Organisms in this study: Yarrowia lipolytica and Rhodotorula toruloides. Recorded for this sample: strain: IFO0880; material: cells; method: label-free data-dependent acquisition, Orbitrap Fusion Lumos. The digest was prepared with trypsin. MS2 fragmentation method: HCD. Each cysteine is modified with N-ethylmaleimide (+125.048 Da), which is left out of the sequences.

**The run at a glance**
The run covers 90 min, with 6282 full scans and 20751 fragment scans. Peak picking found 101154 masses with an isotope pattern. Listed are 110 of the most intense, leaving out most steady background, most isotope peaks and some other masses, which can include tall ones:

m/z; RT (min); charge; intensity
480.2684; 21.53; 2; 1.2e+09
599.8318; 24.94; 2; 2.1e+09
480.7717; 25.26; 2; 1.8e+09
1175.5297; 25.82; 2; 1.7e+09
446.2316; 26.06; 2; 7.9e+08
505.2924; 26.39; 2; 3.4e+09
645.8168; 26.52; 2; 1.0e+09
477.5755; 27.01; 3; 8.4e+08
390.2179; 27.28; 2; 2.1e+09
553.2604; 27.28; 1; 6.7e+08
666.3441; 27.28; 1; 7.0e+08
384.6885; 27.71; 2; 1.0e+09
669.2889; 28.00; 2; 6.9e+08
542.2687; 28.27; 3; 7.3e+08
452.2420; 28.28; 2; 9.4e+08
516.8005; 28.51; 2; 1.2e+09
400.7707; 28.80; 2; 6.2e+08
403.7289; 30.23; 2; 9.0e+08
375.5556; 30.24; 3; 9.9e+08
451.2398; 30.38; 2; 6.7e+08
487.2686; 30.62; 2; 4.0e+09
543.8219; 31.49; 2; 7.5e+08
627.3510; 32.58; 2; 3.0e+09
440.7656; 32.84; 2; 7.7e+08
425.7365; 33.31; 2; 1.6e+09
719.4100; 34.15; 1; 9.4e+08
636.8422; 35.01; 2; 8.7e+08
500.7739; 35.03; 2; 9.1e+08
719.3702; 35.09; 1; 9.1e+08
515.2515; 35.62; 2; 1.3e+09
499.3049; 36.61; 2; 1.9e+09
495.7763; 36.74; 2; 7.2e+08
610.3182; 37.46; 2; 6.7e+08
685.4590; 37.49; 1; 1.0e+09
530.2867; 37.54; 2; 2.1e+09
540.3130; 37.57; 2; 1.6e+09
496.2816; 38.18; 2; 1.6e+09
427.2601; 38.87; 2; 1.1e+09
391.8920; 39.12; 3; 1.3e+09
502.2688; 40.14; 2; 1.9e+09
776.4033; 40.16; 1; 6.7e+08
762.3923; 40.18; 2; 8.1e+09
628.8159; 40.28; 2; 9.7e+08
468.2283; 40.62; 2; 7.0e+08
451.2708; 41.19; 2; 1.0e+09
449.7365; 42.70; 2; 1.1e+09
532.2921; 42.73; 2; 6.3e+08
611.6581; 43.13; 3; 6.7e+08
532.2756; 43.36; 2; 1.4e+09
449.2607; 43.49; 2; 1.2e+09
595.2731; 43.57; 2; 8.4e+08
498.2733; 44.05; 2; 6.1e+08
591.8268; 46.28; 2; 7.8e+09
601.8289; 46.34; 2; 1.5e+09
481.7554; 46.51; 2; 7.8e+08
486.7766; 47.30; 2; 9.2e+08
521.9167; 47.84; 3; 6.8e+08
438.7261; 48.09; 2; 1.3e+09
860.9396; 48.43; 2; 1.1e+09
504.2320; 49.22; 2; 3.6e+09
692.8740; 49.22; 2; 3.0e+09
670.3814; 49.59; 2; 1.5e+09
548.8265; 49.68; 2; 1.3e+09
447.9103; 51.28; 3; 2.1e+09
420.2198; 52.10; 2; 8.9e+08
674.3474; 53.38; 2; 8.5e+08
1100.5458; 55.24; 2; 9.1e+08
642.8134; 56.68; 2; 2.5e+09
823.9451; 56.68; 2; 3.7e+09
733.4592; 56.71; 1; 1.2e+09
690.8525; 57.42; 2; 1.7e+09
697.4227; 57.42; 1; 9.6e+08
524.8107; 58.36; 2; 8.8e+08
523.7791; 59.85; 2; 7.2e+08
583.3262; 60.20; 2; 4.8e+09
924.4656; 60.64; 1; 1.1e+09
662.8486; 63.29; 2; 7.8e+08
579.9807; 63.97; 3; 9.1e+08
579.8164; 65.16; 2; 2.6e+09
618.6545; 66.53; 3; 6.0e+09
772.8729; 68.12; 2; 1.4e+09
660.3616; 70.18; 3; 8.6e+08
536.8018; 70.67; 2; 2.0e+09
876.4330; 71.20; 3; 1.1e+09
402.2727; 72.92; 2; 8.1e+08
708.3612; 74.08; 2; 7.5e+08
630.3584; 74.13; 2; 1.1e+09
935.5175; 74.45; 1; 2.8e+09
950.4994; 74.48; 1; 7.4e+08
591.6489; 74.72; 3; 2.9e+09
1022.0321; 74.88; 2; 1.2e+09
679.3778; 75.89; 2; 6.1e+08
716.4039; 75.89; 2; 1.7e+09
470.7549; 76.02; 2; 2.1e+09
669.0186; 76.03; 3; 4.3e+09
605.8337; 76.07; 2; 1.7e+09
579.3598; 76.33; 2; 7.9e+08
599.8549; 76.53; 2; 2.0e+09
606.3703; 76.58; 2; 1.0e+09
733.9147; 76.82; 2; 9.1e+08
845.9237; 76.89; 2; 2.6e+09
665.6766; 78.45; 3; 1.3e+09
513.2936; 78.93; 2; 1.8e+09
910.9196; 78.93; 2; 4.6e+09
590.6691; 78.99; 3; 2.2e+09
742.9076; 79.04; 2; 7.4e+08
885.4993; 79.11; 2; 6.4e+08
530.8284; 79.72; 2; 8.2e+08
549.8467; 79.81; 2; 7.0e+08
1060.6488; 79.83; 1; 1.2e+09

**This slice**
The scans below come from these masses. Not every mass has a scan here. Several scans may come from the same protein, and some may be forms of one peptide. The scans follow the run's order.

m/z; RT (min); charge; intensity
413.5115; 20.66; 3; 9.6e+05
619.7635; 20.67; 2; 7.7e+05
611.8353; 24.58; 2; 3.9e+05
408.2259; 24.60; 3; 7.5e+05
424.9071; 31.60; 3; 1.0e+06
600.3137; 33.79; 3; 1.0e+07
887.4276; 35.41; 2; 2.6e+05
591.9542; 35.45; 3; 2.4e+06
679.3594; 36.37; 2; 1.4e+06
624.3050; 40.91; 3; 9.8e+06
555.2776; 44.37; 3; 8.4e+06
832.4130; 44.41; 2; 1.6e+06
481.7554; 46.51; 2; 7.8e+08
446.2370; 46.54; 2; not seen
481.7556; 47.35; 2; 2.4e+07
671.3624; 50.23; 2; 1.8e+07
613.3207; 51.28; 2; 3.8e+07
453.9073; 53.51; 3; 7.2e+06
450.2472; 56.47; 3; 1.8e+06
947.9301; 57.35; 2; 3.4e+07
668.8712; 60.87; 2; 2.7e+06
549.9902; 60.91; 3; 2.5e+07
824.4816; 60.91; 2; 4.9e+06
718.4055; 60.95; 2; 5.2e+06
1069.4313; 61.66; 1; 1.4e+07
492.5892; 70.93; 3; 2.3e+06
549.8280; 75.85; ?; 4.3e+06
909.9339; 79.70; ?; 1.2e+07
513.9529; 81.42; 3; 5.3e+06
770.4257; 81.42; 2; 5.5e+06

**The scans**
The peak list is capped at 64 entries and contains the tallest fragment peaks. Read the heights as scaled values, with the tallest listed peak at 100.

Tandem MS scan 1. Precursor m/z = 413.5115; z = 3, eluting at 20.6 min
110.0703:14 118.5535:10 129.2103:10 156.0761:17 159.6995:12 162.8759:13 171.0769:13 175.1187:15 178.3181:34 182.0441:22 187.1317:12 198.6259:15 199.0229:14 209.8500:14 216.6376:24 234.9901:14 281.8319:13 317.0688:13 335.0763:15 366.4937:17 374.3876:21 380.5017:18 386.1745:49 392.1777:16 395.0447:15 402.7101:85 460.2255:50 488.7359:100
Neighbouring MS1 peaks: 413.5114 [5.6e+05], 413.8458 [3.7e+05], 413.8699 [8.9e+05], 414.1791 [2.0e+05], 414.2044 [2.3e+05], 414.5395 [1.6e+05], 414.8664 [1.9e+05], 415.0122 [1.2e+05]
Candidate peptides:
1. DM(ox)GDGWETRR	high
Protein: BY PROTMAP: gi|647399996|emb|CDR45051.1| RHTO0S10e04544g1_1 [Rhodosporidium toruloides] (FGENESH: predicted gene_6.219, A0A0K3CJT1)
Fragment ions: 175.12 -> y(1), 216.64 -> y(3)++, 402.71 -> y(6)++, 460.23 -> y(7)++, 488.74 -> y(8)++, 392.18 -> prec-CH4SO+++

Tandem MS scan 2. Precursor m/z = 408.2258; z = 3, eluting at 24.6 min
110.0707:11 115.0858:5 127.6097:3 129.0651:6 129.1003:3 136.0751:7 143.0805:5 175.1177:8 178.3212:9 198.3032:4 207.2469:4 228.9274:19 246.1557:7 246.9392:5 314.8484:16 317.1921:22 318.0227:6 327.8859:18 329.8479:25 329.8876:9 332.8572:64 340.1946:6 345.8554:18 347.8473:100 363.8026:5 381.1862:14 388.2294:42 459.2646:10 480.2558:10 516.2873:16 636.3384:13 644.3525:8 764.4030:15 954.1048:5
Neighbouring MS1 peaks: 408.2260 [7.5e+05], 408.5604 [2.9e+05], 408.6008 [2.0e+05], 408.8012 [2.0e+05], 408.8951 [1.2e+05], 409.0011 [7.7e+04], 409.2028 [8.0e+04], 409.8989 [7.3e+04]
Candidate peptides:
1. SGVHVVGAGAAAAR	very high
Protein: Pre-mRNA-processing protein 45 (FGENESH: predicted gene_11.18, A0A0K3CR27)
Fragment ions: 175.12 -> y(1), 246.16 -> y(2), 317.19 -> y(3), 388.23 -> y(4), 459.26 -> y(5), 516.29 -> y(6), 644.35 -> y(8), 381.19 -> b(4), 480.26 -> b(5), 636.34 -> b(7), 764.40 -> b(9), 110.07 -> imm. H

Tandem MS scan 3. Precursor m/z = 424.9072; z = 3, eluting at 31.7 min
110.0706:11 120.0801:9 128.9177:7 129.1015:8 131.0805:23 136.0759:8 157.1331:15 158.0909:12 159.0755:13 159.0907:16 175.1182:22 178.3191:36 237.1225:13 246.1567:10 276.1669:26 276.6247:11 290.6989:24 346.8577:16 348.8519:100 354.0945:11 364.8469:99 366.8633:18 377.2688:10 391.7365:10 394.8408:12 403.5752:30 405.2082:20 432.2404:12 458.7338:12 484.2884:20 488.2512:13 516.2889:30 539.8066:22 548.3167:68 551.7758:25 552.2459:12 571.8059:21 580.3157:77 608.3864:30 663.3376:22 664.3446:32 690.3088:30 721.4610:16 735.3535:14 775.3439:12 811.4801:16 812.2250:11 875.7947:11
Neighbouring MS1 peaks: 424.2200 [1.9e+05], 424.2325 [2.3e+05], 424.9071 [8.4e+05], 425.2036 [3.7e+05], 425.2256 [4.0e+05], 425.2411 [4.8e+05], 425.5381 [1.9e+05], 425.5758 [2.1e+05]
Candidate peptides:
1. LQRPILM(ox)ETR	very high
Protein: Prohibitin (Rt10032_c11g4493, A0A511KKS8)
Fragment ions: 175.12 -> y(1), 276.17 -> y(2), 405.21 -> y(3), 552.25 -> y(4), 276.62 -> y(4)++, 516.29 -> y(8)++, 580.32 -> y(9)++, 608.39 -> b(5), 721.46 -> b(6), 158.09 -> y(1)-NH3, 484.29 -> y(8)-CH4SO++, 548.32 -> y(9)-CH4SO++, 571.81 -> y(9)-NH3++, 403.58 -> prec-CH4SO+++

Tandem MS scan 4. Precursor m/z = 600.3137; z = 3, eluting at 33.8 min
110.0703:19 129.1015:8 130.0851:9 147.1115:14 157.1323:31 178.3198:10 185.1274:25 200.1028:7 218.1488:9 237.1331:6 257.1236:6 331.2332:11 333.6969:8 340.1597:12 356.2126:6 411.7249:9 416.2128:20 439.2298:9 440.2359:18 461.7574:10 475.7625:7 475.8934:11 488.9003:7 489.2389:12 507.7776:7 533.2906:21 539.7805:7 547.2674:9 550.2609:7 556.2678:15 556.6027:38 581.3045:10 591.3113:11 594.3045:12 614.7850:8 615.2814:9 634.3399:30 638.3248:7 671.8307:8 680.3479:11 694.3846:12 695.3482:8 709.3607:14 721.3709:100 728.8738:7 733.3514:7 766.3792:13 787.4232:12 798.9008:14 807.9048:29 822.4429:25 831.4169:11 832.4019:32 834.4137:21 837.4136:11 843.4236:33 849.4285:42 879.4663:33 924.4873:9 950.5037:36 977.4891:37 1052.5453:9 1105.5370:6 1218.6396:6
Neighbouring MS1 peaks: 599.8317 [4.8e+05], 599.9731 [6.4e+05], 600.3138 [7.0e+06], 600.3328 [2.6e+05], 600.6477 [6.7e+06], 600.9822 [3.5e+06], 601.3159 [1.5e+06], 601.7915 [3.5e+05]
Candidate peptides:
1. LAASHTLQGAQSTSDLAK	very high
Protein: Cohesin-associated protein Pds5 (AAT19DRAFT_9437, A0A2T0A261)
Fragment ions: 147.11 -> y(1), 218.15 -> y(2), 331.23 -> y(3), 533.29 -> y(5), 634.34 -> y(6), 721.37 -> y(7), 849.43 -> y(8), 977.49 -> y(10), 1105.54 -> y(11), 1218.64 -> y(12), 728.87 -> y(14)++, 807.90 -> y(16)++, 843.42 -> y(17)++, 185.13 -> b(2), 581.30 -> b(6), 694.38 -> b(7), 822.44 -> b(8), 411.72 -> b(8)++, 879.47 -> b(9), 440.24 -> b(9)++, 950.50 -> b(10), 539.78 -> b(11)++, 129.10 -> y(1)-H2O, 130.09 -> y(1)-NH3, 831.42 -> y(8)-H2O, 832.40 -> y(8)-NH3, 416.21 -> y(8)-H2O++, 798.90 -> y(16)-H2O++, 834.41 -> y(17)-H2O++, 157.13 -> a(2), 594.30 -> prec-H2O+++, 200.10 -> internal-AQ, 257.12 -> internal-QGA, 439.23 -> internal-SHTL, 110.07 -> imm. H

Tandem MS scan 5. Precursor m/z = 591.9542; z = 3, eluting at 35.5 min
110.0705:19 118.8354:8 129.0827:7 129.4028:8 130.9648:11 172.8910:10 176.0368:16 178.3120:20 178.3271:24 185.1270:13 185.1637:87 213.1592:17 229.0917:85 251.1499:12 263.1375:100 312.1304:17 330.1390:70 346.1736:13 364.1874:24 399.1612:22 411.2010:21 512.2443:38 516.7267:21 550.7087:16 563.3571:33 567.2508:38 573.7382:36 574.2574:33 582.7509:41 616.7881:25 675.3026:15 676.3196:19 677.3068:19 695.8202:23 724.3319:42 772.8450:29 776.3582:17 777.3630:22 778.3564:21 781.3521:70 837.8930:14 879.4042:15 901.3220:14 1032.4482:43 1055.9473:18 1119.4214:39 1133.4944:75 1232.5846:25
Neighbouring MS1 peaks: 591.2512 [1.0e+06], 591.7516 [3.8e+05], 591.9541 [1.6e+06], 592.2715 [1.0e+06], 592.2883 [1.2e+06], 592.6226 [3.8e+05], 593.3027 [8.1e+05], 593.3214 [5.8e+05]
Candidate peptides:
1. VLNGGTVTGESDQHFGR	high
Protein: BY PROTMAP: gi|647399996|emb|CDR45051.1| RHTO0S10e04544g1_1 [Rhodosporidium toruloides] (FGENESH: predicted gene_6.219, A0A0K3CJT1)
Fragment ions: 1032.45 -> y(9), 516.73 -> y(9)++, 1133.49 -> y(10), 567.25 -> y(10)++, 616.79 -> y(11)++, 695.82 -> y(13)++, 724.33 -> y(14)++, 781.35 -> y(15)++, 837.89 -> y(16)++, 213.16 -> b(2), 772.85 -> y(15)-NH3++, 185.16 -> a(2), 229.09 -> internal-NGG, 330.14 -> internal-NGGT, 110.07 -> imm. H

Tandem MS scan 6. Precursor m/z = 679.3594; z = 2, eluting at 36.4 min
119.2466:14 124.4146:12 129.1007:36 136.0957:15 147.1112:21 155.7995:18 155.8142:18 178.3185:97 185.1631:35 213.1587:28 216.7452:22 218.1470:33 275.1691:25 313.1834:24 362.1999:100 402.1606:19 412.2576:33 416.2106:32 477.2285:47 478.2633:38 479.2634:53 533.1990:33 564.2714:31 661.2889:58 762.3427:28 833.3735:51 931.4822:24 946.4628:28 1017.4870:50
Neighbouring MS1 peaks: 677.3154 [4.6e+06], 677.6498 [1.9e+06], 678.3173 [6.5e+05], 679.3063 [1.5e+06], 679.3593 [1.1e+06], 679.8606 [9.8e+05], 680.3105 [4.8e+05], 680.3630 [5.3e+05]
Candidate peptides:
1. VIQAIAAQM(ox)PDGK	very high
Protein: a variant or close relative of Cohesin-associated protein Pds5 (AAT19DRAFT_9437, A0A2T0A261)
Fragment ions: 147.11 -> y(1), 416.21 -> y(4), 762.34 -> y(7), 833.37 -> y(8), 946.46 -> y(9), 1017.49 -> y(10), 213.16 -> b(2), 412.26 -> b(4), 129.10 -> y(1)-H2O, 564.27 -> y(11)-H2O++, 185.16 -> a(2), 313.18 -> internal-IQA

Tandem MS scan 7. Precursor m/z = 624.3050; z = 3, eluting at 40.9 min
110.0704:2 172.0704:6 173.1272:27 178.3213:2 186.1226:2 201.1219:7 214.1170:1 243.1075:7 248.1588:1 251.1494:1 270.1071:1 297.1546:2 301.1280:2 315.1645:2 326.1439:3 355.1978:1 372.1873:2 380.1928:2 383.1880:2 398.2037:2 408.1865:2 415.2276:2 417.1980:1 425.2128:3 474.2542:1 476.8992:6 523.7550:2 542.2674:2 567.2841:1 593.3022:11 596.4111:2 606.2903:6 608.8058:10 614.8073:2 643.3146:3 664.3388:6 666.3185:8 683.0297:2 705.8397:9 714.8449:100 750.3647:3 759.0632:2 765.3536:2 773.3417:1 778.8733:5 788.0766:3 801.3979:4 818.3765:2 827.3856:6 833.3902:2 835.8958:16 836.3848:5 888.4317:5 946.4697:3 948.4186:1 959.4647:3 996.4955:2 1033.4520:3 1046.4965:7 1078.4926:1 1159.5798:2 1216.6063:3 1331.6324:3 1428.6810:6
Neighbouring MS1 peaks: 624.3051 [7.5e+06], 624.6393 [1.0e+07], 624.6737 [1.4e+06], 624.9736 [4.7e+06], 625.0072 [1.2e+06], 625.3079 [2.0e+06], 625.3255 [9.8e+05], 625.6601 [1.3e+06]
Candidate peptides:
1. TVNGAPN(deam)GISASHAPSFSR	very high
Protein: BY PROTMAP: gi|647399996|emb|CDR45051.1| RHTO0S10e04544g1_1 [Rhodosporidium toruloides] (FGENESH: predicted gene_6.219, A0A0K3CJT1)
Fragment ions: 593.30 -> y(5), 297.15 -> y(5)++, 664.34 -> y(6), 801.40 -> y(7), 888.43 -> y(8), 959.46 -> y(9), 1046.50 -> y(10), 523.76 -> y(10)++, 1159.58 -> y(11), 1216.61 -> y(12), 608.81 -> y(12)++, 1331.63 -> y(13), 666.32 -> y(13)++, 1428.68 -> y(14), 714.84 -> y(14)++, 750.36 -> y(15)++, 778.87 -> y(16)++, 835.90 -> y(17)++, 201.12 -> b(2), 315.16 -> b(3), 372.19 -> b(4), 705.84 -> y(14)-H2O++, 827.39 -> y(17)-NH3++, 425.21 -> b(5)-H2O, 173.13 -> a(2), 172.07 -> internal-NG, 186.12 -> internal-VN-CO, 214.12 -> internal-VN, 243.11 -> internal-NGA, 270.11 -> internal-PN(deam)G, 383.19 -> internal-PN(deam)GI, 110.07 -> imm. H

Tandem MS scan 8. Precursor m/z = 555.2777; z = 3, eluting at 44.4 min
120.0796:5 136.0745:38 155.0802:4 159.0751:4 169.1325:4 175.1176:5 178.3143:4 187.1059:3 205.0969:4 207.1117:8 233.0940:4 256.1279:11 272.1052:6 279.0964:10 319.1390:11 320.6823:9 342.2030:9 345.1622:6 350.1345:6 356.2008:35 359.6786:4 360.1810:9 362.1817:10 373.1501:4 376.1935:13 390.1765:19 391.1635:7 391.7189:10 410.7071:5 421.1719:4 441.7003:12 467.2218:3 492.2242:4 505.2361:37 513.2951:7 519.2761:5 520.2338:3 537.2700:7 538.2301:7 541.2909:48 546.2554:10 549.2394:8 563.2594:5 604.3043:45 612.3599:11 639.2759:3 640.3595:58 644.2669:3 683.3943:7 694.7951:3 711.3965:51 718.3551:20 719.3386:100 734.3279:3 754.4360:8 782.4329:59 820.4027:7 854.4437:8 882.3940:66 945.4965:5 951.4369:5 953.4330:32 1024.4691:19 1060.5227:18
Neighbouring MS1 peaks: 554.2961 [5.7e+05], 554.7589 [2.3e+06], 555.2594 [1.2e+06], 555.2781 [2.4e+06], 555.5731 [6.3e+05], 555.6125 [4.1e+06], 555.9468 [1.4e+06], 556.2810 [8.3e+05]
Candidate peptides:
1. RMGPVVAAYDVENSR	very high
Protein: NAD-specific glutamate dehydrogenase (FGENESH: predicted gene_11.148, A0A0K3CRL7)
Fragment ions: 175.12 -> y(1), 376.19 -> y(3), 505.24 -> y(4), 604.30 -> y(5), 882.39 -> y(7), 441.70 -> y(7)++, 953.43 -> y(8), 1024.47 -> y(9), 541.29 -> b(5), 640.36 -> b(6), 320.68 -> b(6)++, 711.40 -> b(7), 356.20 -> b(7)++, 782.43 -> b(8), 391.72 -> b(8)++, 945.50 -> b(9), 1060.52 -> b(10), 513.30 -> a(5), 612.36 -> a(6), 754.44 -> a(8), 155.08 -> internal-GP, 279.10 -> internal-YD, 350.13 -> internal-AYD, 421.17 -> internal-AAYD, 136.07 -> imm. Y

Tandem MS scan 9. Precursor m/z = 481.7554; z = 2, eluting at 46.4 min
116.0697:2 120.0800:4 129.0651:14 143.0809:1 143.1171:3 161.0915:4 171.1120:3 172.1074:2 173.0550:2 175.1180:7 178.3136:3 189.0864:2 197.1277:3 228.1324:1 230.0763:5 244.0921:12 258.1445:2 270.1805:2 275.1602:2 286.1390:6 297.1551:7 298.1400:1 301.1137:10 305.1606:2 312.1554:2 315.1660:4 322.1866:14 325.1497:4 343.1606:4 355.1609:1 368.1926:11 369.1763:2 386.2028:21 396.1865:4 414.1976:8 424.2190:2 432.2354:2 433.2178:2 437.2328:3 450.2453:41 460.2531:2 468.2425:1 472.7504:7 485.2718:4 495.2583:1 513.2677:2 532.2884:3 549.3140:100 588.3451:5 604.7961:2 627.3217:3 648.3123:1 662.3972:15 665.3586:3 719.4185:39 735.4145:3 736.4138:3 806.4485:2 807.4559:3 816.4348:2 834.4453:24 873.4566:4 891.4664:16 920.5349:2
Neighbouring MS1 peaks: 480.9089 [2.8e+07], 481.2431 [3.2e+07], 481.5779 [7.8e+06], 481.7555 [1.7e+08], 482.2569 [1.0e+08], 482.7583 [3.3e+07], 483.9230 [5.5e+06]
Candidate peptides:
1. AGDGLVQFR	very high
Protein: Prohibitin (Rt10032_c11g4493, A0A511KKS8)
Fragment ions: 175.12 -> y(1), 322.19 -> y(2), 450.25 -> y(3), 549.31 -> y(4), 275.16 -> y(4)++, 662.40 -> y(5), 719.42 -> y(6), 834.45 -> y(7), 891.47 -> y(8), 129.07 -> b(2), 244.09 -> b(3), 301.11 -> b(4), 414.20 -> b(5), 513.27 -> b(6), 305.16 -> y(2)-NH3, 432.24 -> y(3)-H2O, 433.22 -> y(3)-NH3, 532.29 -> y(4)-NH3, 816.43 -> y(7)-H2O, 873.46 -> y(8)-H2O, 437.23 -> y(8)-H2O++, 396.19 -> b(5)-H2O, 495.26 -> b(6)-H2O, 386.20 -> a(5), 485.27 -> a(6), 472.75 -> prec-H2O++, 143.12 -> internal-GL-CO, 171.11 -> internal-GL, 173.06 -> internal-GD, 228.13 -> internal-VQ, 230.08 -> internal-GDG, 270.18 -> internal-GLV, 286.14 -> internal-DGL, 343.16 -> internal-GDGL, 120.08 -> imm. F

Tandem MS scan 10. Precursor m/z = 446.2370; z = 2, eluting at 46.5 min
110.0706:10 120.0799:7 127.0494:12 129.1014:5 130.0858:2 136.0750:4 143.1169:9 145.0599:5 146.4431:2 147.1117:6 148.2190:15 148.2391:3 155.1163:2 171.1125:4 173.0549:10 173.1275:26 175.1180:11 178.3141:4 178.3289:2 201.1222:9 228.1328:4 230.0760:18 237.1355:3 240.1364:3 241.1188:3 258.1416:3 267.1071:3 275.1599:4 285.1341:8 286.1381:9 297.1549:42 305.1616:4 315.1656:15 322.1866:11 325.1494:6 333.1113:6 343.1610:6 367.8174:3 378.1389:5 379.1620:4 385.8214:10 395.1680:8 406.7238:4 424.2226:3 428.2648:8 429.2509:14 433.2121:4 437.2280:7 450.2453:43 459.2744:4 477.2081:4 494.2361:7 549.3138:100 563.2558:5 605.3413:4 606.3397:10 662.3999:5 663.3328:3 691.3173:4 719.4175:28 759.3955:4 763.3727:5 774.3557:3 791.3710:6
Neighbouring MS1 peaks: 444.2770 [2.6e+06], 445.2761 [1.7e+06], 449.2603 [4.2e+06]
Compared with scan 9, the neutral mass is about 71.04 Da lighter. Recurring here: that scan's y(1), y(2), y(3), y(4), y(4)++, y(5) and y(6). Moved by the same mass: scan 9's b(3) to 173.05 (b(2) here), b(4) to 230.08 (b(3) here), b(5) to 343.16 (b(4) here).
Candidate peptides:
1. GDGLVQFR	very high
Protein: Prohibitin (Rt10032_c11g4493, A0A511KKS8)
Fragment ions: 175.12 -> y(1), 322.19 -> y(2), 450.25 -> y(3), 549.31 -> y(4), 275.16 -> y(4)++, 662.40 -> y(5), 719.42 -> y(6), 173.05 -> b(2), 230.08 -> b(3), 343.16 -> b(4), 305.16 -> y(2)-NH3, 325.15 -> b(4)-H2O, 424.22 -> b(5)-H2O, 145.06 -> a(2), 315.17 -> a(4), 437.23 -> prec-H2O++, 143.12 -> internal-GL-CO, 171.11 -> internal-GL, 228.13 -> internal-VQ, 286.14 -> internal-DGL, 120.08 -> imm. F

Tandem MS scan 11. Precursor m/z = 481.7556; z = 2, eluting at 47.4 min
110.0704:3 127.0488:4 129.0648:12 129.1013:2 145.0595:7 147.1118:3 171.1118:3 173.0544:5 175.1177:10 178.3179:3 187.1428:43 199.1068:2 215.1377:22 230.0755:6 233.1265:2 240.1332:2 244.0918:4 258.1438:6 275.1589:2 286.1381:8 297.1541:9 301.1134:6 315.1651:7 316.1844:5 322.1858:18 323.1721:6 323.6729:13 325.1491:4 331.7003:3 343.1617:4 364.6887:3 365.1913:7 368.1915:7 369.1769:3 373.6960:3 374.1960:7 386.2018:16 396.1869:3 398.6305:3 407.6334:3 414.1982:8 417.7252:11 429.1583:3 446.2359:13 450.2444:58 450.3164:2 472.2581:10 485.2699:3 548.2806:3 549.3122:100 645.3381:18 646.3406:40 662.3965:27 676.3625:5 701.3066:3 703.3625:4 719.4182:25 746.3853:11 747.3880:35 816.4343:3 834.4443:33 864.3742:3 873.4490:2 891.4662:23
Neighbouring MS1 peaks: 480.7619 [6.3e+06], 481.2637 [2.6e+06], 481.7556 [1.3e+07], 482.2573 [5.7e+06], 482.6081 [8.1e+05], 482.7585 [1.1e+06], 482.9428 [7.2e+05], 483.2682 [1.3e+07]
Same precursor as scan 9. Recurring here: that scan's y(2), y(3), y(4), y(4)++, y(5), y(6), y(7) and y(8).
Candidate peptides:
1. AGDGLVQFR	very high
Protein: Prohibitin (Rt10032_c11g4493, A0A511KKS8)
Fragment ions: 175.12 -> y(1), 322.19 -> y(2), 450.24 -> y(3), 549.31 -> y(4), 275.16 -> y(4)++, 662.40 -> y(5), 331.70 -> y(5)++, 719.42 -> y(6), 834.44 -> y(7), 417.73 -> y(7)++, 891.47 -> y(8), 446.24 -> y(8)++, 129.06 -> b(2), 244.09 -> b(3), 301.11 -> b(4), 414.20 -> b(5), 816.43 -> y(7)-H2O, 873.45 -> y(8)-H2O, 396.19 -> b(5)-H2O, 386.20 -> a(5), 145.06 -> internal-GD-CO, 171.11 -> internal-GL, 173.05 -> internal-GD, 230.08 -> internal-GDG, 286.14 -> internal-DGL, 343.16 -> internal-GDGL
Likely co-fragmented peptide: TLTPEMIR (2+), giving 215.14 -> b(2), 316.18 -> b(3), 548.28 -> y(4), 645.34 -> y(5), 746.39 -> y(6)

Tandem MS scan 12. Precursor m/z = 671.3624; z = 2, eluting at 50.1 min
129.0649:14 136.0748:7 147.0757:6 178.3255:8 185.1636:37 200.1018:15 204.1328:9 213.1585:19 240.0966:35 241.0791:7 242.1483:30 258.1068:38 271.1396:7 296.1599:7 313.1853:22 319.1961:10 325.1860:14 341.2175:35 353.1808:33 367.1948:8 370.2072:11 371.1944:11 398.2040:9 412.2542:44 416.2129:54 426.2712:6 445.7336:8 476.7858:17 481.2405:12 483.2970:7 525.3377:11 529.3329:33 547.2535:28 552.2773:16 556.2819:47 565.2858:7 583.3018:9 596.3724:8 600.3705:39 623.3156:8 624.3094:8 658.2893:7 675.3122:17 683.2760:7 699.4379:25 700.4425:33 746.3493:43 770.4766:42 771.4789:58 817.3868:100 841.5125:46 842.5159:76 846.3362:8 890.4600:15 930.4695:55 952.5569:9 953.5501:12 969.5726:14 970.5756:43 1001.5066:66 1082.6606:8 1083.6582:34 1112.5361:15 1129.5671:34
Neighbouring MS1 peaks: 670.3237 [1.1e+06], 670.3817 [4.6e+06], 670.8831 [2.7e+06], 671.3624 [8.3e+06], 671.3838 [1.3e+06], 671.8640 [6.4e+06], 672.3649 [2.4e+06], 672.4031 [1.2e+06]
Against scan 6, the neutral mass is about 15.99 Da lighter. The peaks in common include that scan's b(2), b(4) and y(4). Moved by the same mass: that scan's y(7) to 746.35, y(8) to 817.39, y(9) to 930.47, y(10) to 1001.51.
Candidate peptides:
1. VIQAIAAQMPDGK	very high
Protein: a variant or close relative of Cohesin-associated protein Pds5 (AAT19DRAFT_9437, A0A2T0A261)
Fragment ions: 204.13 -> y(2), 416.21 -> y(4), 547.25 -> y(5), 675.31 -> y(6), 746.35 -> y(7), 817.39 -> y(8), 930.47 -> y(9), 1001.51 -> y(10), 1129.57 -> y(11), 565.29 -> y(11)++, 213.16 -> b(2), 341.22 -> b(3), 412.25 -> b(4), 525.34 -> b(5), 596.37 -> b(6), 398.20 -> y(4)-H2O, 658.29 -> y(6)-NH3, 1112.54 -> y(11)-NH3, 556.28 -> y(11)-H2O++, 185.16 -> a(2), 200.10 -> internal-QA, 242.15 -> internal-IQ, 271.14 -> internal-AAQ, 313.19 -> internal-IQA, 426.27 -> internal-IQAI
Likely co-fragmented peptide: EQLQAAVAPITAK (2+), giving 258.11 -> b(2), 319.20 -> y(3), 371.19 -> b(3), 529.33 -> y(5), 600.37 -> y(6), 699.44 -> y(7), 770.48 -> y(8), 841.51 -> y(9), 969.57 -> y(10), 1082.66 -> y(11)

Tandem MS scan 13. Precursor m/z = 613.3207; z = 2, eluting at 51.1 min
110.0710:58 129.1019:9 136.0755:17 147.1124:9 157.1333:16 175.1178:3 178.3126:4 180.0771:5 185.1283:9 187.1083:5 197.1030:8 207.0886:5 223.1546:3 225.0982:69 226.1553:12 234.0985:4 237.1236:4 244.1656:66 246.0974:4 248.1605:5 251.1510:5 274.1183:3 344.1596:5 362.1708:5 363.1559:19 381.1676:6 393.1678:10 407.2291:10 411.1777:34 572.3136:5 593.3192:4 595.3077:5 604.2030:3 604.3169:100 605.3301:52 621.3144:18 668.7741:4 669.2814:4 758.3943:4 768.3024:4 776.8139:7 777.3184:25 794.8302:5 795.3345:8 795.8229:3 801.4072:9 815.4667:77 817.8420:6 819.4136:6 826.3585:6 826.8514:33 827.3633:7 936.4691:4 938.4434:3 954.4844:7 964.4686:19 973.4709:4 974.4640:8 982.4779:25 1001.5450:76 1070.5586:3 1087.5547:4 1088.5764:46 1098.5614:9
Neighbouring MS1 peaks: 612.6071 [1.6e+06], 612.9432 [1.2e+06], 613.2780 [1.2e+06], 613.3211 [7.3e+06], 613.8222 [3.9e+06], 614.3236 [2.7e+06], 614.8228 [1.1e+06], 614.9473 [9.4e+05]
Candidate peptides:
1. HSWPIPTYPK	very high
Protein: Cohesin-associated protein Pds5 (AAT19DRAFT_9437, A0A2T0A261)
Fragment ions: 147.11 -> y(1), 244.17 -> y(2), 407.23 -> y(3), 605.33 -> y(5), 815.47 -> y(7), 1001.55 -> y(8), 1088.58 -> y(9), 225.10 -> b(2), 411.18 -> b(3), 621.31 -> b(5), 819.41 -> b(7), 982.48 -> b(8), 129.10 -> y(1)-H2O, 226.16 -> y(2)-H2O, 1070.56 -> y(9)-H2O, 207.09 -> b(2)-H2O, 393.17 -> b(3)-H2O, 801.41 -> b(7)-H2O, 964.47 -> b(8)-H2O, 197.10 -> a(2), 593.32 -> a(5), 954.48 -> a(8), 604.32 -> prec-H2O++, 274.12 -> internal-SW, 344.16 -> internal-PTY-H2O, 362.17 -> internal-PTY, 110.07 -> imm. H, 136.08 -> imm. Y

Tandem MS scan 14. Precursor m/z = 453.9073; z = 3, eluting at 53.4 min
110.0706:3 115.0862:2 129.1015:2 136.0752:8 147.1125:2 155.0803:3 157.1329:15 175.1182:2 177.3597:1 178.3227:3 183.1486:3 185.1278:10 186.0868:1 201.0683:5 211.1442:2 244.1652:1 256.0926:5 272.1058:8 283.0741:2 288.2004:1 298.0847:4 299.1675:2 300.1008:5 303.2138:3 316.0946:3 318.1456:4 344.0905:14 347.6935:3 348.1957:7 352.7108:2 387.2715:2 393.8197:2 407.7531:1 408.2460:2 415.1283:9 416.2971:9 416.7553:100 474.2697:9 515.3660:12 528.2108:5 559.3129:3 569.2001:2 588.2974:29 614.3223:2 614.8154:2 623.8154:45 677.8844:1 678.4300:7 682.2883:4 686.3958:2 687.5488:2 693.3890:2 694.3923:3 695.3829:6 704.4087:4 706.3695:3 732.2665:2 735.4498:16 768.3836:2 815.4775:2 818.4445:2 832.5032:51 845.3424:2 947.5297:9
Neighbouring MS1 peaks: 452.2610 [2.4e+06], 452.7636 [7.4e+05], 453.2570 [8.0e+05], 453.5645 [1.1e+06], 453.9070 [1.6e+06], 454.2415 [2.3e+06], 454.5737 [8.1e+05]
Candidate peptides:
1. IACDPGYVLRK	very high
Protein: Uncharacterized protein (FGENESH: predicted gene_14.186, A0A0K3CQP6)
Fragment ions: 147.11 -> y(1), 303.21 -> y(2), 416.30 -> y(3), 515.37 -> y(4), 678.43 -> y(5), 735.45 -> y(6), 832.50 -> y(7), 416.76 -> y(7)++, 947.53 -> y(8), 474.27 -> y(8)++, 588.30 -> y(9)++, 623.82 -> y(10)++, 185.13 -> b(2), 528.21 -> b(4), 682.29 -> b(6), 845.34 -> b(7), 129.10 -> y(1)-H2O, 815.48 -> y(7)-NH3, 408.25 -> y(7)-NH3++, 614.82 -> y(10)-H2O++, 157.13 -> a(2), 155.08 -> internal-PG, 272.11 -> internal-AC-CO, 300.10 -> internal-AC, 316.09 -> internal-CD-CO, 318.15 -> internal-PGY, 344.09 -> internal-CD, 415.13 -> internal-ACD, 686.40 -> internal-PGYVLR, 136.08 -> imm. Y

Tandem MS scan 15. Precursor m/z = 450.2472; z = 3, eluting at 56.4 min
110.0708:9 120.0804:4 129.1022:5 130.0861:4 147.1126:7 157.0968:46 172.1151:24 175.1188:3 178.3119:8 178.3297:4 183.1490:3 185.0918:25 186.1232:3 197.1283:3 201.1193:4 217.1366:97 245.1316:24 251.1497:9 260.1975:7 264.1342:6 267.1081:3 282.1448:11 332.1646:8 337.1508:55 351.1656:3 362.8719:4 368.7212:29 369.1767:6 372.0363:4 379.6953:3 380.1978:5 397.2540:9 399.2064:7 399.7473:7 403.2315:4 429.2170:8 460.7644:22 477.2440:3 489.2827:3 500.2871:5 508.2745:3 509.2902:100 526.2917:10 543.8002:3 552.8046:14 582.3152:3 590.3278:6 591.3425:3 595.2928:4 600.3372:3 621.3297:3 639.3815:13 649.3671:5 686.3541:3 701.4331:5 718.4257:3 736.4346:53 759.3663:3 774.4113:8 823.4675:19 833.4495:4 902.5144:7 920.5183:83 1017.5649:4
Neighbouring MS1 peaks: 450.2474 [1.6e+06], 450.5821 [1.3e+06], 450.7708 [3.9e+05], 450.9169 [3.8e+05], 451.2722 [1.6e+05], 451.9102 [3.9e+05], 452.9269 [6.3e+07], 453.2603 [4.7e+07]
Candidate peptides:
1. MLSPPSPLEHLK	very high
Protein: NAD-specific glutamate dehydrogenase (FGENESH: predicted gene_11.148, A0A0K3CRL7)
Fragment ions: 147.11 -> y(1), 260.20 -> y(2), 397.25 -> y(3), 639.38 -> y(5), 736.43 -> y(6), 368.72 -> y(6)++, 823.47 -> y(7), 920.52 -> y(8), 460.76 -> y(8)++, 1017.56 -> y(9), 509.29 -> y(9)++, 552.80 -> y(10)++, 245.13 -> b(2), 332.16 -> b(3), 429.22 -> b(4), 129.10 -> y(1)-H2O, 130.09 -> y(1)-NH3, 718.43 -> y(6)-H2O, 403.23 -> y(7)-H2O++, 902.51 -> y(8)-H2O, 500.29 -> y(9)-H2O++, 543.80 -> y(10)-H2O++, 600.34 -> y(11)-H2O++, 595.29 -> b(6)-H2O, 217.14 -> a(2), 157.10 -> internal-SP-CO, 185.09 -> internal-SP, 251.15 -> internal-HL, 264.13 -> internal-SPP-H2O, 267.11 -> internal-EH, 282.14 -> internal-SPP, 369.18 -> internal-SPPS, 477.24 -> internal-PLEH, 590.33 -> internal-PLEHL, 110.07 -> imm. H

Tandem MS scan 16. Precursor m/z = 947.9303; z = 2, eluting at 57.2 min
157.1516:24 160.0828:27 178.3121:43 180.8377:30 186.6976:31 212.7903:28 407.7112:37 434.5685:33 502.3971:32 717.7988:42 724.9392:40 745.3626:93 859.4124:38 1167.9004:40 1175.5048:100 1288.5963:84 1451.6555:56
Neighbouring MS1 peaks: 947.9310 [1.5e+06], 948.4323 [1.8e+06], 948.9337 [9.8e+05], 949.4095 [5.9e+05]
Candidate peptides:
1. IDSQYLDNSNPTDAWR	high
Protein: NAD-specific glutamate dehydrogenase (FGENESH: predicted gene_11.148, A0A0K3CRL7)
Fragment ions: 745.36 -> y(6), 859.41 -> y(7), 1175.50 -> y(10), 1288.60 -> y(11), 1451.66 -> y(12)

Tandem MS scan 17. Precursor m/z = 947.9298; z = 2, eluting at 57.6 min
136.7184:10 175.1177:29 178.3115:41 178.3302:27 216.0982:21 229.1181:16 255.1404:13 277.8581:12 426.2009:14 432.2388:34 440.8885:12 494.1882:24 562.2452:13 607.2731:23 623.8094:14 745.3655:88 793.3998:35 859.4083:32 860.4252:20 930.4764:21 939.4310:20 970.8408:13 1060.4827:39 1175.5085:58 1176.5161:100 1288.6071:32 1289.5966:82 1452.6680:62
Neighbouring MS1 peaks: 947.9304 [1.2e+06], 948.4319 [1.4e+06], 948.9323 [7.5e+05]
Same precursor as scan 16 and at about the same time. Recurring here: scan 16's y(6), y(7), y(10) and y(11).
Candidate peptides:
1. IDSQYLDNSNPTDAWR	very high
Protein: NAD-specific glutamate dehydrogenase (FGENESH: predicted gene_11.148, A0A0K3CRL7)
Fragment ions: 175.12 -> y(1), 432.24 -> y(3), 745.37 -> y(6), 859.41 -> y(7), 1060.48 -> y(9), 1175.51 -> y(10), 1288.61 -> y(11), 229.12 -> b(2), 607.27 -> b(5), 426.20 -> b(4)-H2O, 939.43 -> prec-NH3++, 216.10 -> internal-SQ, 494.19 -> internal-DSQY

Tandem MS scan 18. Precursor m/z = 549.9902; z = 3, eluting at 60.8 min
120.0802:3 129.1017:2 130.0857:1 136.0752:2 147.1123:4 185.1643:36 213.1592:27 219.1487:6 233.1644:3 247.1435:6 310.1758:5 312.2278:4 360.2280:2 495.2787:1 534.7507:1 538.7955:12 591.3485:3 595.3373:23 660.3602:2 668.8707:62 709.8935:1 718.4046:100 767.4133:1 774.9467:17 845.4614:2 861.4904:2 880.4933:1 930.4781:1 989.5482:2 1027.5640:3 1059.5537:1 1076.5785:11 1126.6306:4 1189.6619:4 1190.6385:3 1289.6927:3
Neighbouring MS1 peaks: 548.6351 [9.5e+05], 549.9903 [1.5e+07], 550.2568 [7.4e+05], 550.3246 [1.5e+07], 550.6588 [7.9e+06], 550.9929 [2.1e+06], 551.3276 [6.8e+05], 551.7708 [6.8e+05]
Candidate peptides:
1. VLVFISQNRPALYK	very high
Protein: Cohesin-associated protein Pds5 (AAT19DRAFT_9437, A0A2T0A261)
Fragment ions: 147.11 -> y(1), 310.18 -> y(2), 591.35 -> y(5), 861.49 -> y(7), 989.55 -> y(8), 495.28 -> y(8)++, 1076.58 -> y(9), 538.80 -> y(9)++, 1189.66 -> y(10), 595.34 -> y(10)++, 668.87 -> y(11)++, 718.40 -> y(12)++, 774.95 -> y(13)++, 213.16 -> b(2), 312.23 -> b(3), 129.10 -> y(1)-H2O, 130.09 -> y(1)-NH3, 1059.55 -> y(9)-NH3, 660.36 -> y(11)-NH3++, 709.89 -> y(12)-NH3++, 185.16 -> a(2), 219.15 -> internal-VF-CO, 247.14 -> internal-VF, 360.23 -> internal-LVF, 120.08 -> imm. F, 136.08 -> imm. Y

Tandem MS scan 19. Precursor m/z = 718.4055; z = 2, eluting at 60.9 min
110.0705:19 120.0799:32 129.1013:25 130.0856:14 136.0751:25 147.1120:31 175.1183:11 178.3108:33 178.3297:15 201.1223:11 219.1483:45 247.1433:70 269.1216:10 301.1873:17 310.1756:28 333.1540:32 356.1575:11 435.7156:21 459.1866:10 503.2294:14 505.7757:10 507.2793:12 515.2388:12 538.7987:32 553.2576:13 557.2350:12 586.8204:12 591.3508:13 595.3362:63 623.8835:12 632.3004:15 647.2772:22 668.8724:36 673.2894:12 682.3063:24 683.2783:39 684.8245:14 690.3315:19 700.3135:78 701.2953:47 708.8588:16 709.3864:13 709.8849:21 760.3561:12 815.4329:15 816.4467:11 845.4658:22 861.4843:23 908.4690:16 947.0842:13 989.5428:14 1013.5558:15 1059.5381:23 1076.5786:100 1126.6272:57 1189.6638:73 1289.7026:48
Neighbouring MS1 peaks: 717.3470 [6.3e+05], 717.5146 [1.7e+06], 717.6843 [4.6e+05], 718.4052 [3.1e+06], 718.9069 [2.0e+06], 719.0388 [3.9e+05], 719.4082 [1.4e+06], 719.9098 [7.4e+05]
Relative to scan 18, this peptide measures about 212.15 Da lighter. Recurring here: scan 18's y(5), y(7), y(8), y(9), y(9)++, y(10), y(10)++ and y(11)++.
Candidate peptides:
1. VFISQNRPALYK	very high
Protein: Cohesin-associated protein Pds5 (AAT19DRAFT_9437, A0A2T0A261)
Fragment ions: 147.11 -> y(1), 310.18 -> y(2), 591.35 -> y(5), 861.48 -> y(7), 989.54 -> y(8), 1076.58 -> y(9), 538.80 -> y(9)++, 1189.66 -> y(10), 595.34 -> y(10)++, 668.87 -> y(11)++, 247.14 -> b(2), 845.47 -> b(7), 1013.56 -> b(9), 507.28 -> b(9)++, 1126.63 -> b(10), 1289.70 -> b(11), 129.10 -> y(1)-H2O, 130.09 -> y(1)-NH3, 1059.54 -> y(9)-NH3, 586.82 -> y(10)-NH3++, 219.15 -> a(2), 709.88 -> prec-NH3++, 201.12 -> internal-IS, 120.08 -> imm. F, 136.08 -> imm. Y

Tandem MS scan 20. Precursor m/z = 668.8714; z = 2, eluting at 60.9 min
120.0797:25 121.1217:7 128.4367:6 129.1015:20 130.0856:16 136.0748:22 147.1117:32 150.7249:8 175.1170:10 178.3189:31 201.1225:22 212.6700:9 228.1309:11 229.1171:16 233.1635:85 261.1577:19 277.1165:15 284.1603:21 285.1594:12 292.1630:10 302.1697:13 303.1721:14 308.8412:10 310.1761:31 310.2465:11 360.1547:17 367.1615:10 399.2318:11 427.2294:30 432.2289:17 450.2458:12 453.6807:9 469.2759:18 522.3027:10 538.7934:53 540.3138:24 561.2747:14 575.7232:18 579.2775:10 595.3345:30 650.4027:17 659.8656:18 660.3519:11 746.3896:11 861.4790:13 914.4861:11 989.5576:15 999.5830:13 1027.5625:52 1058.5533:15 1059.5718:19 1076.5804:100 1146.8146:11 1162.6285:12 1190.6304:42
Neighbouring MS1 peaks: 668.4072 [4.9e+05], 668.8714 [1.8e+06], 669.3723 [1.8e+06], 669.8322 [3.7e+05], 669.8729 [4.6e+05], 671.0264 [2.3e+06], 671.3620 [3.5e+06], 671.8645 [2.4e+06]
Relative to scan 19, the neutral mass is about 99.07 Da lighter. Shared peaks include that scan's y(1), y(2), y(7), y(8), y(9), y(9)++ and y(10)++. Moved by the same mass: scan 19's b(7) to 746.39 (b(6) here), b(9) to 914.49 (b(8) here), b(10) to 1027.56 (b(9) here), b(11) to 1190.63 (b(10) here).
Candidate peptides:
1. FISQNRPALYK	very high
Protein: Cohesin-associated protein Pds5 (AAT19DRAFT_9437, A0A2T0A261)
Fragment ions: 147.11 -> y(1), 310.18 -> y(2), 861.48 -> y(7), 989.56 -> y(8), 1076.58 -> y(9), 538.79 -> y(9)++, 595.33 -> y(10)++, 261.16 -> b(2), 746.39 -> b(6), 914.49 -> b(8), 1027.56 -> b(9), 1190.63 -> b(10), 129.10 -> y(1)-H2O, 130.09 -> y(1)-NH3, 292.16 -> y(2)-H2O, 1058.55 -> y(9)-H2O, 233.16 -> a(2), 1162.63 -> a(10), 659.87 -> prec-H2O++, 660.35 -> prec-NH3++, 201.12 -> internal-IS, 120.08 -> imm. F, 136.07 -> imm. Y

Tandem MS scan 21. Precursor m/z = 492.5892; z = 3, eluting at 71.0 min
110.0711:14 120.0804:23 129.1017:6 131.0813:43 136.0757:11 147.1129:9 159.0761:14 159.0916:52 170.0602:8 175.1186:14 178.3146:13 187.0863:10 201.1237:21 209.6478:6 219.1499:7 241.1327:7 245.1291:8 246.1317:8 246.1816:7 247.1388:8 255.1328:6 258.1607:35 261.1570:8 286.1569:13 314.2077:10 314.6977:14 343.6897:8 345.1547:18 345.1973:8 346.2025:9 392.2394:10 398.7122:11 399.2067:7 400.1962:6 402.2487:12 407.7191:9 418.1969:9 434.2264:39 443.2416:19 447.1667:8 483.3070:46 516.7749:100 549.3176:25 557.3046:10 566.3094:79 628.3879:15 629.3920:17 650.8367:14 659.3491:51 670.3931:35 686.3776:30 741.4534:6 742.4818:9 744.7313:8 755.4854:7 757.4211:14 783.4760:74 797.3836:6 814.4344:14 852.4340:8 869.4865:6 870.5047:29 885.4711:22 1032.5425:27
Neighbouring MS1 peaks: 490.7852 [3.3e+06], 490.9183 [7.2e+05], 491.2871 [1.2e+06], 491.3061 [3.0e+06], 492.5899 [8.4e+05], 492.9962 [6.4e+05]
Candidate peptides:
1. SAWVFAQHFLNR	very high
Protein: NAD-specific glutamate dehydrogenase (FGENESH: predicted gene_11.148, A0A0K3CRL7)
Fragment ions: 175.12 -> y(1), 402.25 -> y(3), 549.32 -> y(4), 686.38 -> y(5), 343.69 -> y(5)++, 814.43 -> y(6), 407.72 -> y(6)++, 885.47 -> y(7), 443.24 -> y(7)++, 1032.54 -> y(8), 516.77 -> y(8)++, 566.31 -> y(9)++, 659.35 -> y(10)++, 159.08 -> b(2), 345.15 -> b(3), 399.21 -> y(6)-NH3++, 650.84 -> y(10)-NH3++, 131.08 -> a(2), 258.16 -> internal-WV-CO, 286.16 -> internal-WV, 110.07 -> imm. H, 120.08 -> imm. F, 159.09 -> imm. W

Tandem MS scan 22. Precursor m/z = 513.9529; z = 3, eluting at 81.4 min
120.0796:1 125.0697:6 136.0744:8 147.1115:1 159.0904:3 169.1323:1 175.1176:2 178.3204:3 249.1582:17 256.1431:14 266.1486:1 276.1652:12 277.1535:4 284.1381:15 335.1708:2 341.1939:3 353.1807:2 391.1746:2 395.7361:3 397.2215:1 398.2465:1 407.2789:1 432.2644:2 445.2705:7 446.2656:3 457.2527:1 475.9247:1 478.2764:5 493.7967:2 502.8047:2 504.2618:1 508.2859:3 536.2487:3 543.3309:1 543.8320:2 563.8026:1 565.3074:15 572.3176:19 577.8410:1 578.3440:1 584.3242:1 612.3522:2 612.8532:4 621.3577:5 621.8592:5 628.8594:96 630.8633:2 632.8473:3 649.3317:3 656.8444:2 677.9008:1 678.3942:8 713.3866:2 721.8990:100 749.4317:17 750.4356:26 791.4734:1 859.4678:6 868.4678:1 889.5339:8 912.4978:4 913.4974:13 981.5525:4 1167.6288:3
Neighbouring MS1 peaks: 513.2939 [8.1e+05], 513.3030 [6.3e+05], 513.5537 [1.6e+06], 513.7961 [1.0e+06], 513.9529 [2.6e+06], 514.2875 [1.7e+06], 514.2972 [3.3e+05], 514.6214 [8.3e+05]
Candidate peptides:
1. PWLQRPILMETR	very high
Protein: Prohibitin (Rt10032_c11g4493, A0A511KKS8)
Fragment ions: 175.12 -> y(1), 276.17 -> y(2), 536.25 -> y(4), 649.33 -> y(5), 859.47 -> y(7), 508.29 -> y(8)++, 572.32 -> y(9)++, 628.86 -> y(10)++, 721.90 -> y(11)++, 284.14 -> b(2), 397.22 -> b(3), 341.19 -> b(5)++, 446.27 -> b(7)++, 502.80 -> b(8)++, 632.85 -> b(10)++, 563.80 -> y(9)-NH3++, 713.39 -> y(11)-NH3++, 493.80 -> b(8)-H2O++, 256.14 -> a(2), 398.25 -> internal-LQR, 584.32 -> internal-WLQR, 159.09 -> imm. W

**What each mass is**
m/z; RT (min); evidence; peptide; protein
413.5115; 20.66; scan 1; DM(ox)GDGWETRR; BY PROTMAP: gi|647399996|emb|CDR45051.1| RHTO0S10e04544g1_1 [Rhodosporidium toruloides] (A0A0K3CJT1)
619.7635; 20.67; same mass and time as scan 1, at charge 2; DM(ox)GDGWETRR; BY PROTMAP: gi|647399996|emb|CDR45051.1| RHTO0S10e04544g1_1 [Rhodosporidium toruloides] (A0A0K3CJT1)
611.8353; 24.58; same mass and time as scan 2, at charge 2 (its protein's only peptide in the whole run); SGVHVVGAGAAAAR; Pre-mRNA-processing protein 45 (A0A0K3CR27) (rests on one peptide)
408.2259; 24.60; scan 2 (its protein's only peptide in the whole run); SGVHVVGAGAAAAR; Pre-mRNA-processing protein 45 (A0A0K3CR27) (rests on one peptide)
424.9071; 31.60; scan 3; LQRPILM(ox)ETR; Prohibitin (A0A511KKS8)
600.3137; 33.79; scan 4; LAASHTLQGAQSTSDLAK; Cohesin-associated protein Pds5 (A0A2T0A261)
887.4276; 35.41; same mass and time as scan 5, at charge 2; VLNGGTVTGESDQHFGR; BY PROTMAP: gi|647399996|emb|CDR45051.1| RHTO0S10e04544g1_1 [Rhodosporidium toruloides] (A0A0K3CJT1)
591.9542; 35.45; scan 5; VLNGGTVTGESDQHFGR; BY PROTMAP: gi|647399996|emb|CDR45051.1| RHTO0S10e04544g1_1 [Rhodosporidium toruloides] (A0A0K3CJT1)
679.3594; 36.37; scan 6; VIQAIAAQM(ox)PDGK; a variant or close relative of Cohesin-associated protein Pds5 (A0A2T0A261)
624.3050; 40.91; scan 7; TVNGAPN(deam)GISASHAPSFSR; BY PROTMAP: gi|647399996|emb|CDR45051.1| RHTO0S10e04544g1_1 [Rhodosporidium toruloides] (A0A0K3CJT1)
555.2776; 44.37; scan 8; RMGPVVAAYDVENSR; NAD-specific glutamate dehydrogenase (A0A0K3CRL7)
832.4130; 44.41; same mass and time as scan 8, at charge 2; RMGPVVAAYDVENSR; NAD-specific glutamate dehydrogenase (A0A0K3CRL7)
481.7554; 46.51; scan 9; AGDGLVQFR; Prohibitin (A0A511KKS8)
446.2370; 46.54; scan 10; GDGLVQFR; Prohibitin (A0A511KKS8)
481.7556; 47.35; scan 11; AGDGLVQFR; Prohibitin (A0A511KKS8)
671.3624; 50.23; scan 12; VIQAIAAQMPDGK; a variant or close relative of Cohesin-associated protein Pds5 (A0A2T0A261)
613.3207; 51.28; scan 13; HSWPIPTYPK; Cohesin-associated protein Pds5 (A0A2T0A261)
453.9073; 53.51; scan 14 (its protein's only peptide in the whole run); IACDPGYVLRK; Uncharacterized protein (A0A0K3CQP6) (rests on one peptide)
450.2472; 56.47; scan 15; MLSPPSPLEHLK; NAD-specific glutamate dehydrogenase (A0A0K3CRL7)
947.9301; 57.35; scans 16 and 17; IDSQYLDNSNPTDAWR; NAD-specific glutamate dehydrogenase (A0A0K3CRL7)
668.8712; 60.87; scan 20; FISQNRPALYK; Cohesin-associated protein Pds5 (A0A2T0A261)
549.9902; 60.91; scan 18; VLVFISQNRPALYK; Cohesin-associated protein Pds5 (A0A2T0A261)
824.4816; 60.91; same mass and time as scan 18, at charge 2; VLVFISQNRPALYK; Cohesin-associated protein Pds5 (A0A2T0A261)
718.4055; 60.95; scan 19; VFISQNRPALYK; Cohesin-associated protein Pds5 (A0A2T0A261)
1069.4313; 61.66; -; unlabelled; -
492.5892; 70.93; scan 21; SAWVFAQHFLNR; NAD-specific glutamate dehydrogenase (A0A0K3CRL7)
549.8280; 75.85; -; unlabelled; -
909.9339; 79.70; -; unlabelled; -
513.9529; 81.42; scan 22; PWLQRPILMETR; Prohibitin (A0A511KKS8)
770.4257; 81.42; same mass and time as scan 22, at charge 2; PWLQRPILMETR; Prohibitin (A0A511KKS8)

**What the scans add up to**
- Scans 1, 5 and 7: 3 peptides of BY PROTMAP: gi|647399996|emb|CDR45051.1| RHTO0S10e04544g1_1 [Rhodosporidium toruloides] (FGENESH: predicted gene_6.219, A0A0K3CJT1). These scans cover residues 209-225, 237-246 and 376-394 of its 599 residues.
- Scans 3, 9, 10, 11 and 22: 4 peptides of Prohibitin (Rt10032_c11g4493, A0A511KKS8). These scans cover residues 57-68 and 229-237 of its 272 residues.
- Scans 4, 6, 12, 13, 18, 19 and 20: 6 peptides of Cohesin-associated protein Pds5 (AAT19DRAFT_9437, A0A2T0A261) or of its close relatives.
- Scans 8, 15, 16, 17 and 21: 4 peptides of NAD-specific glutamate dehydrogenase (FGENESH: predicted gene_11.148, A0A0K3CRL7). These scans cover residues 5-16, 151-166, 253-267 and 363-374 of its 1043 residues.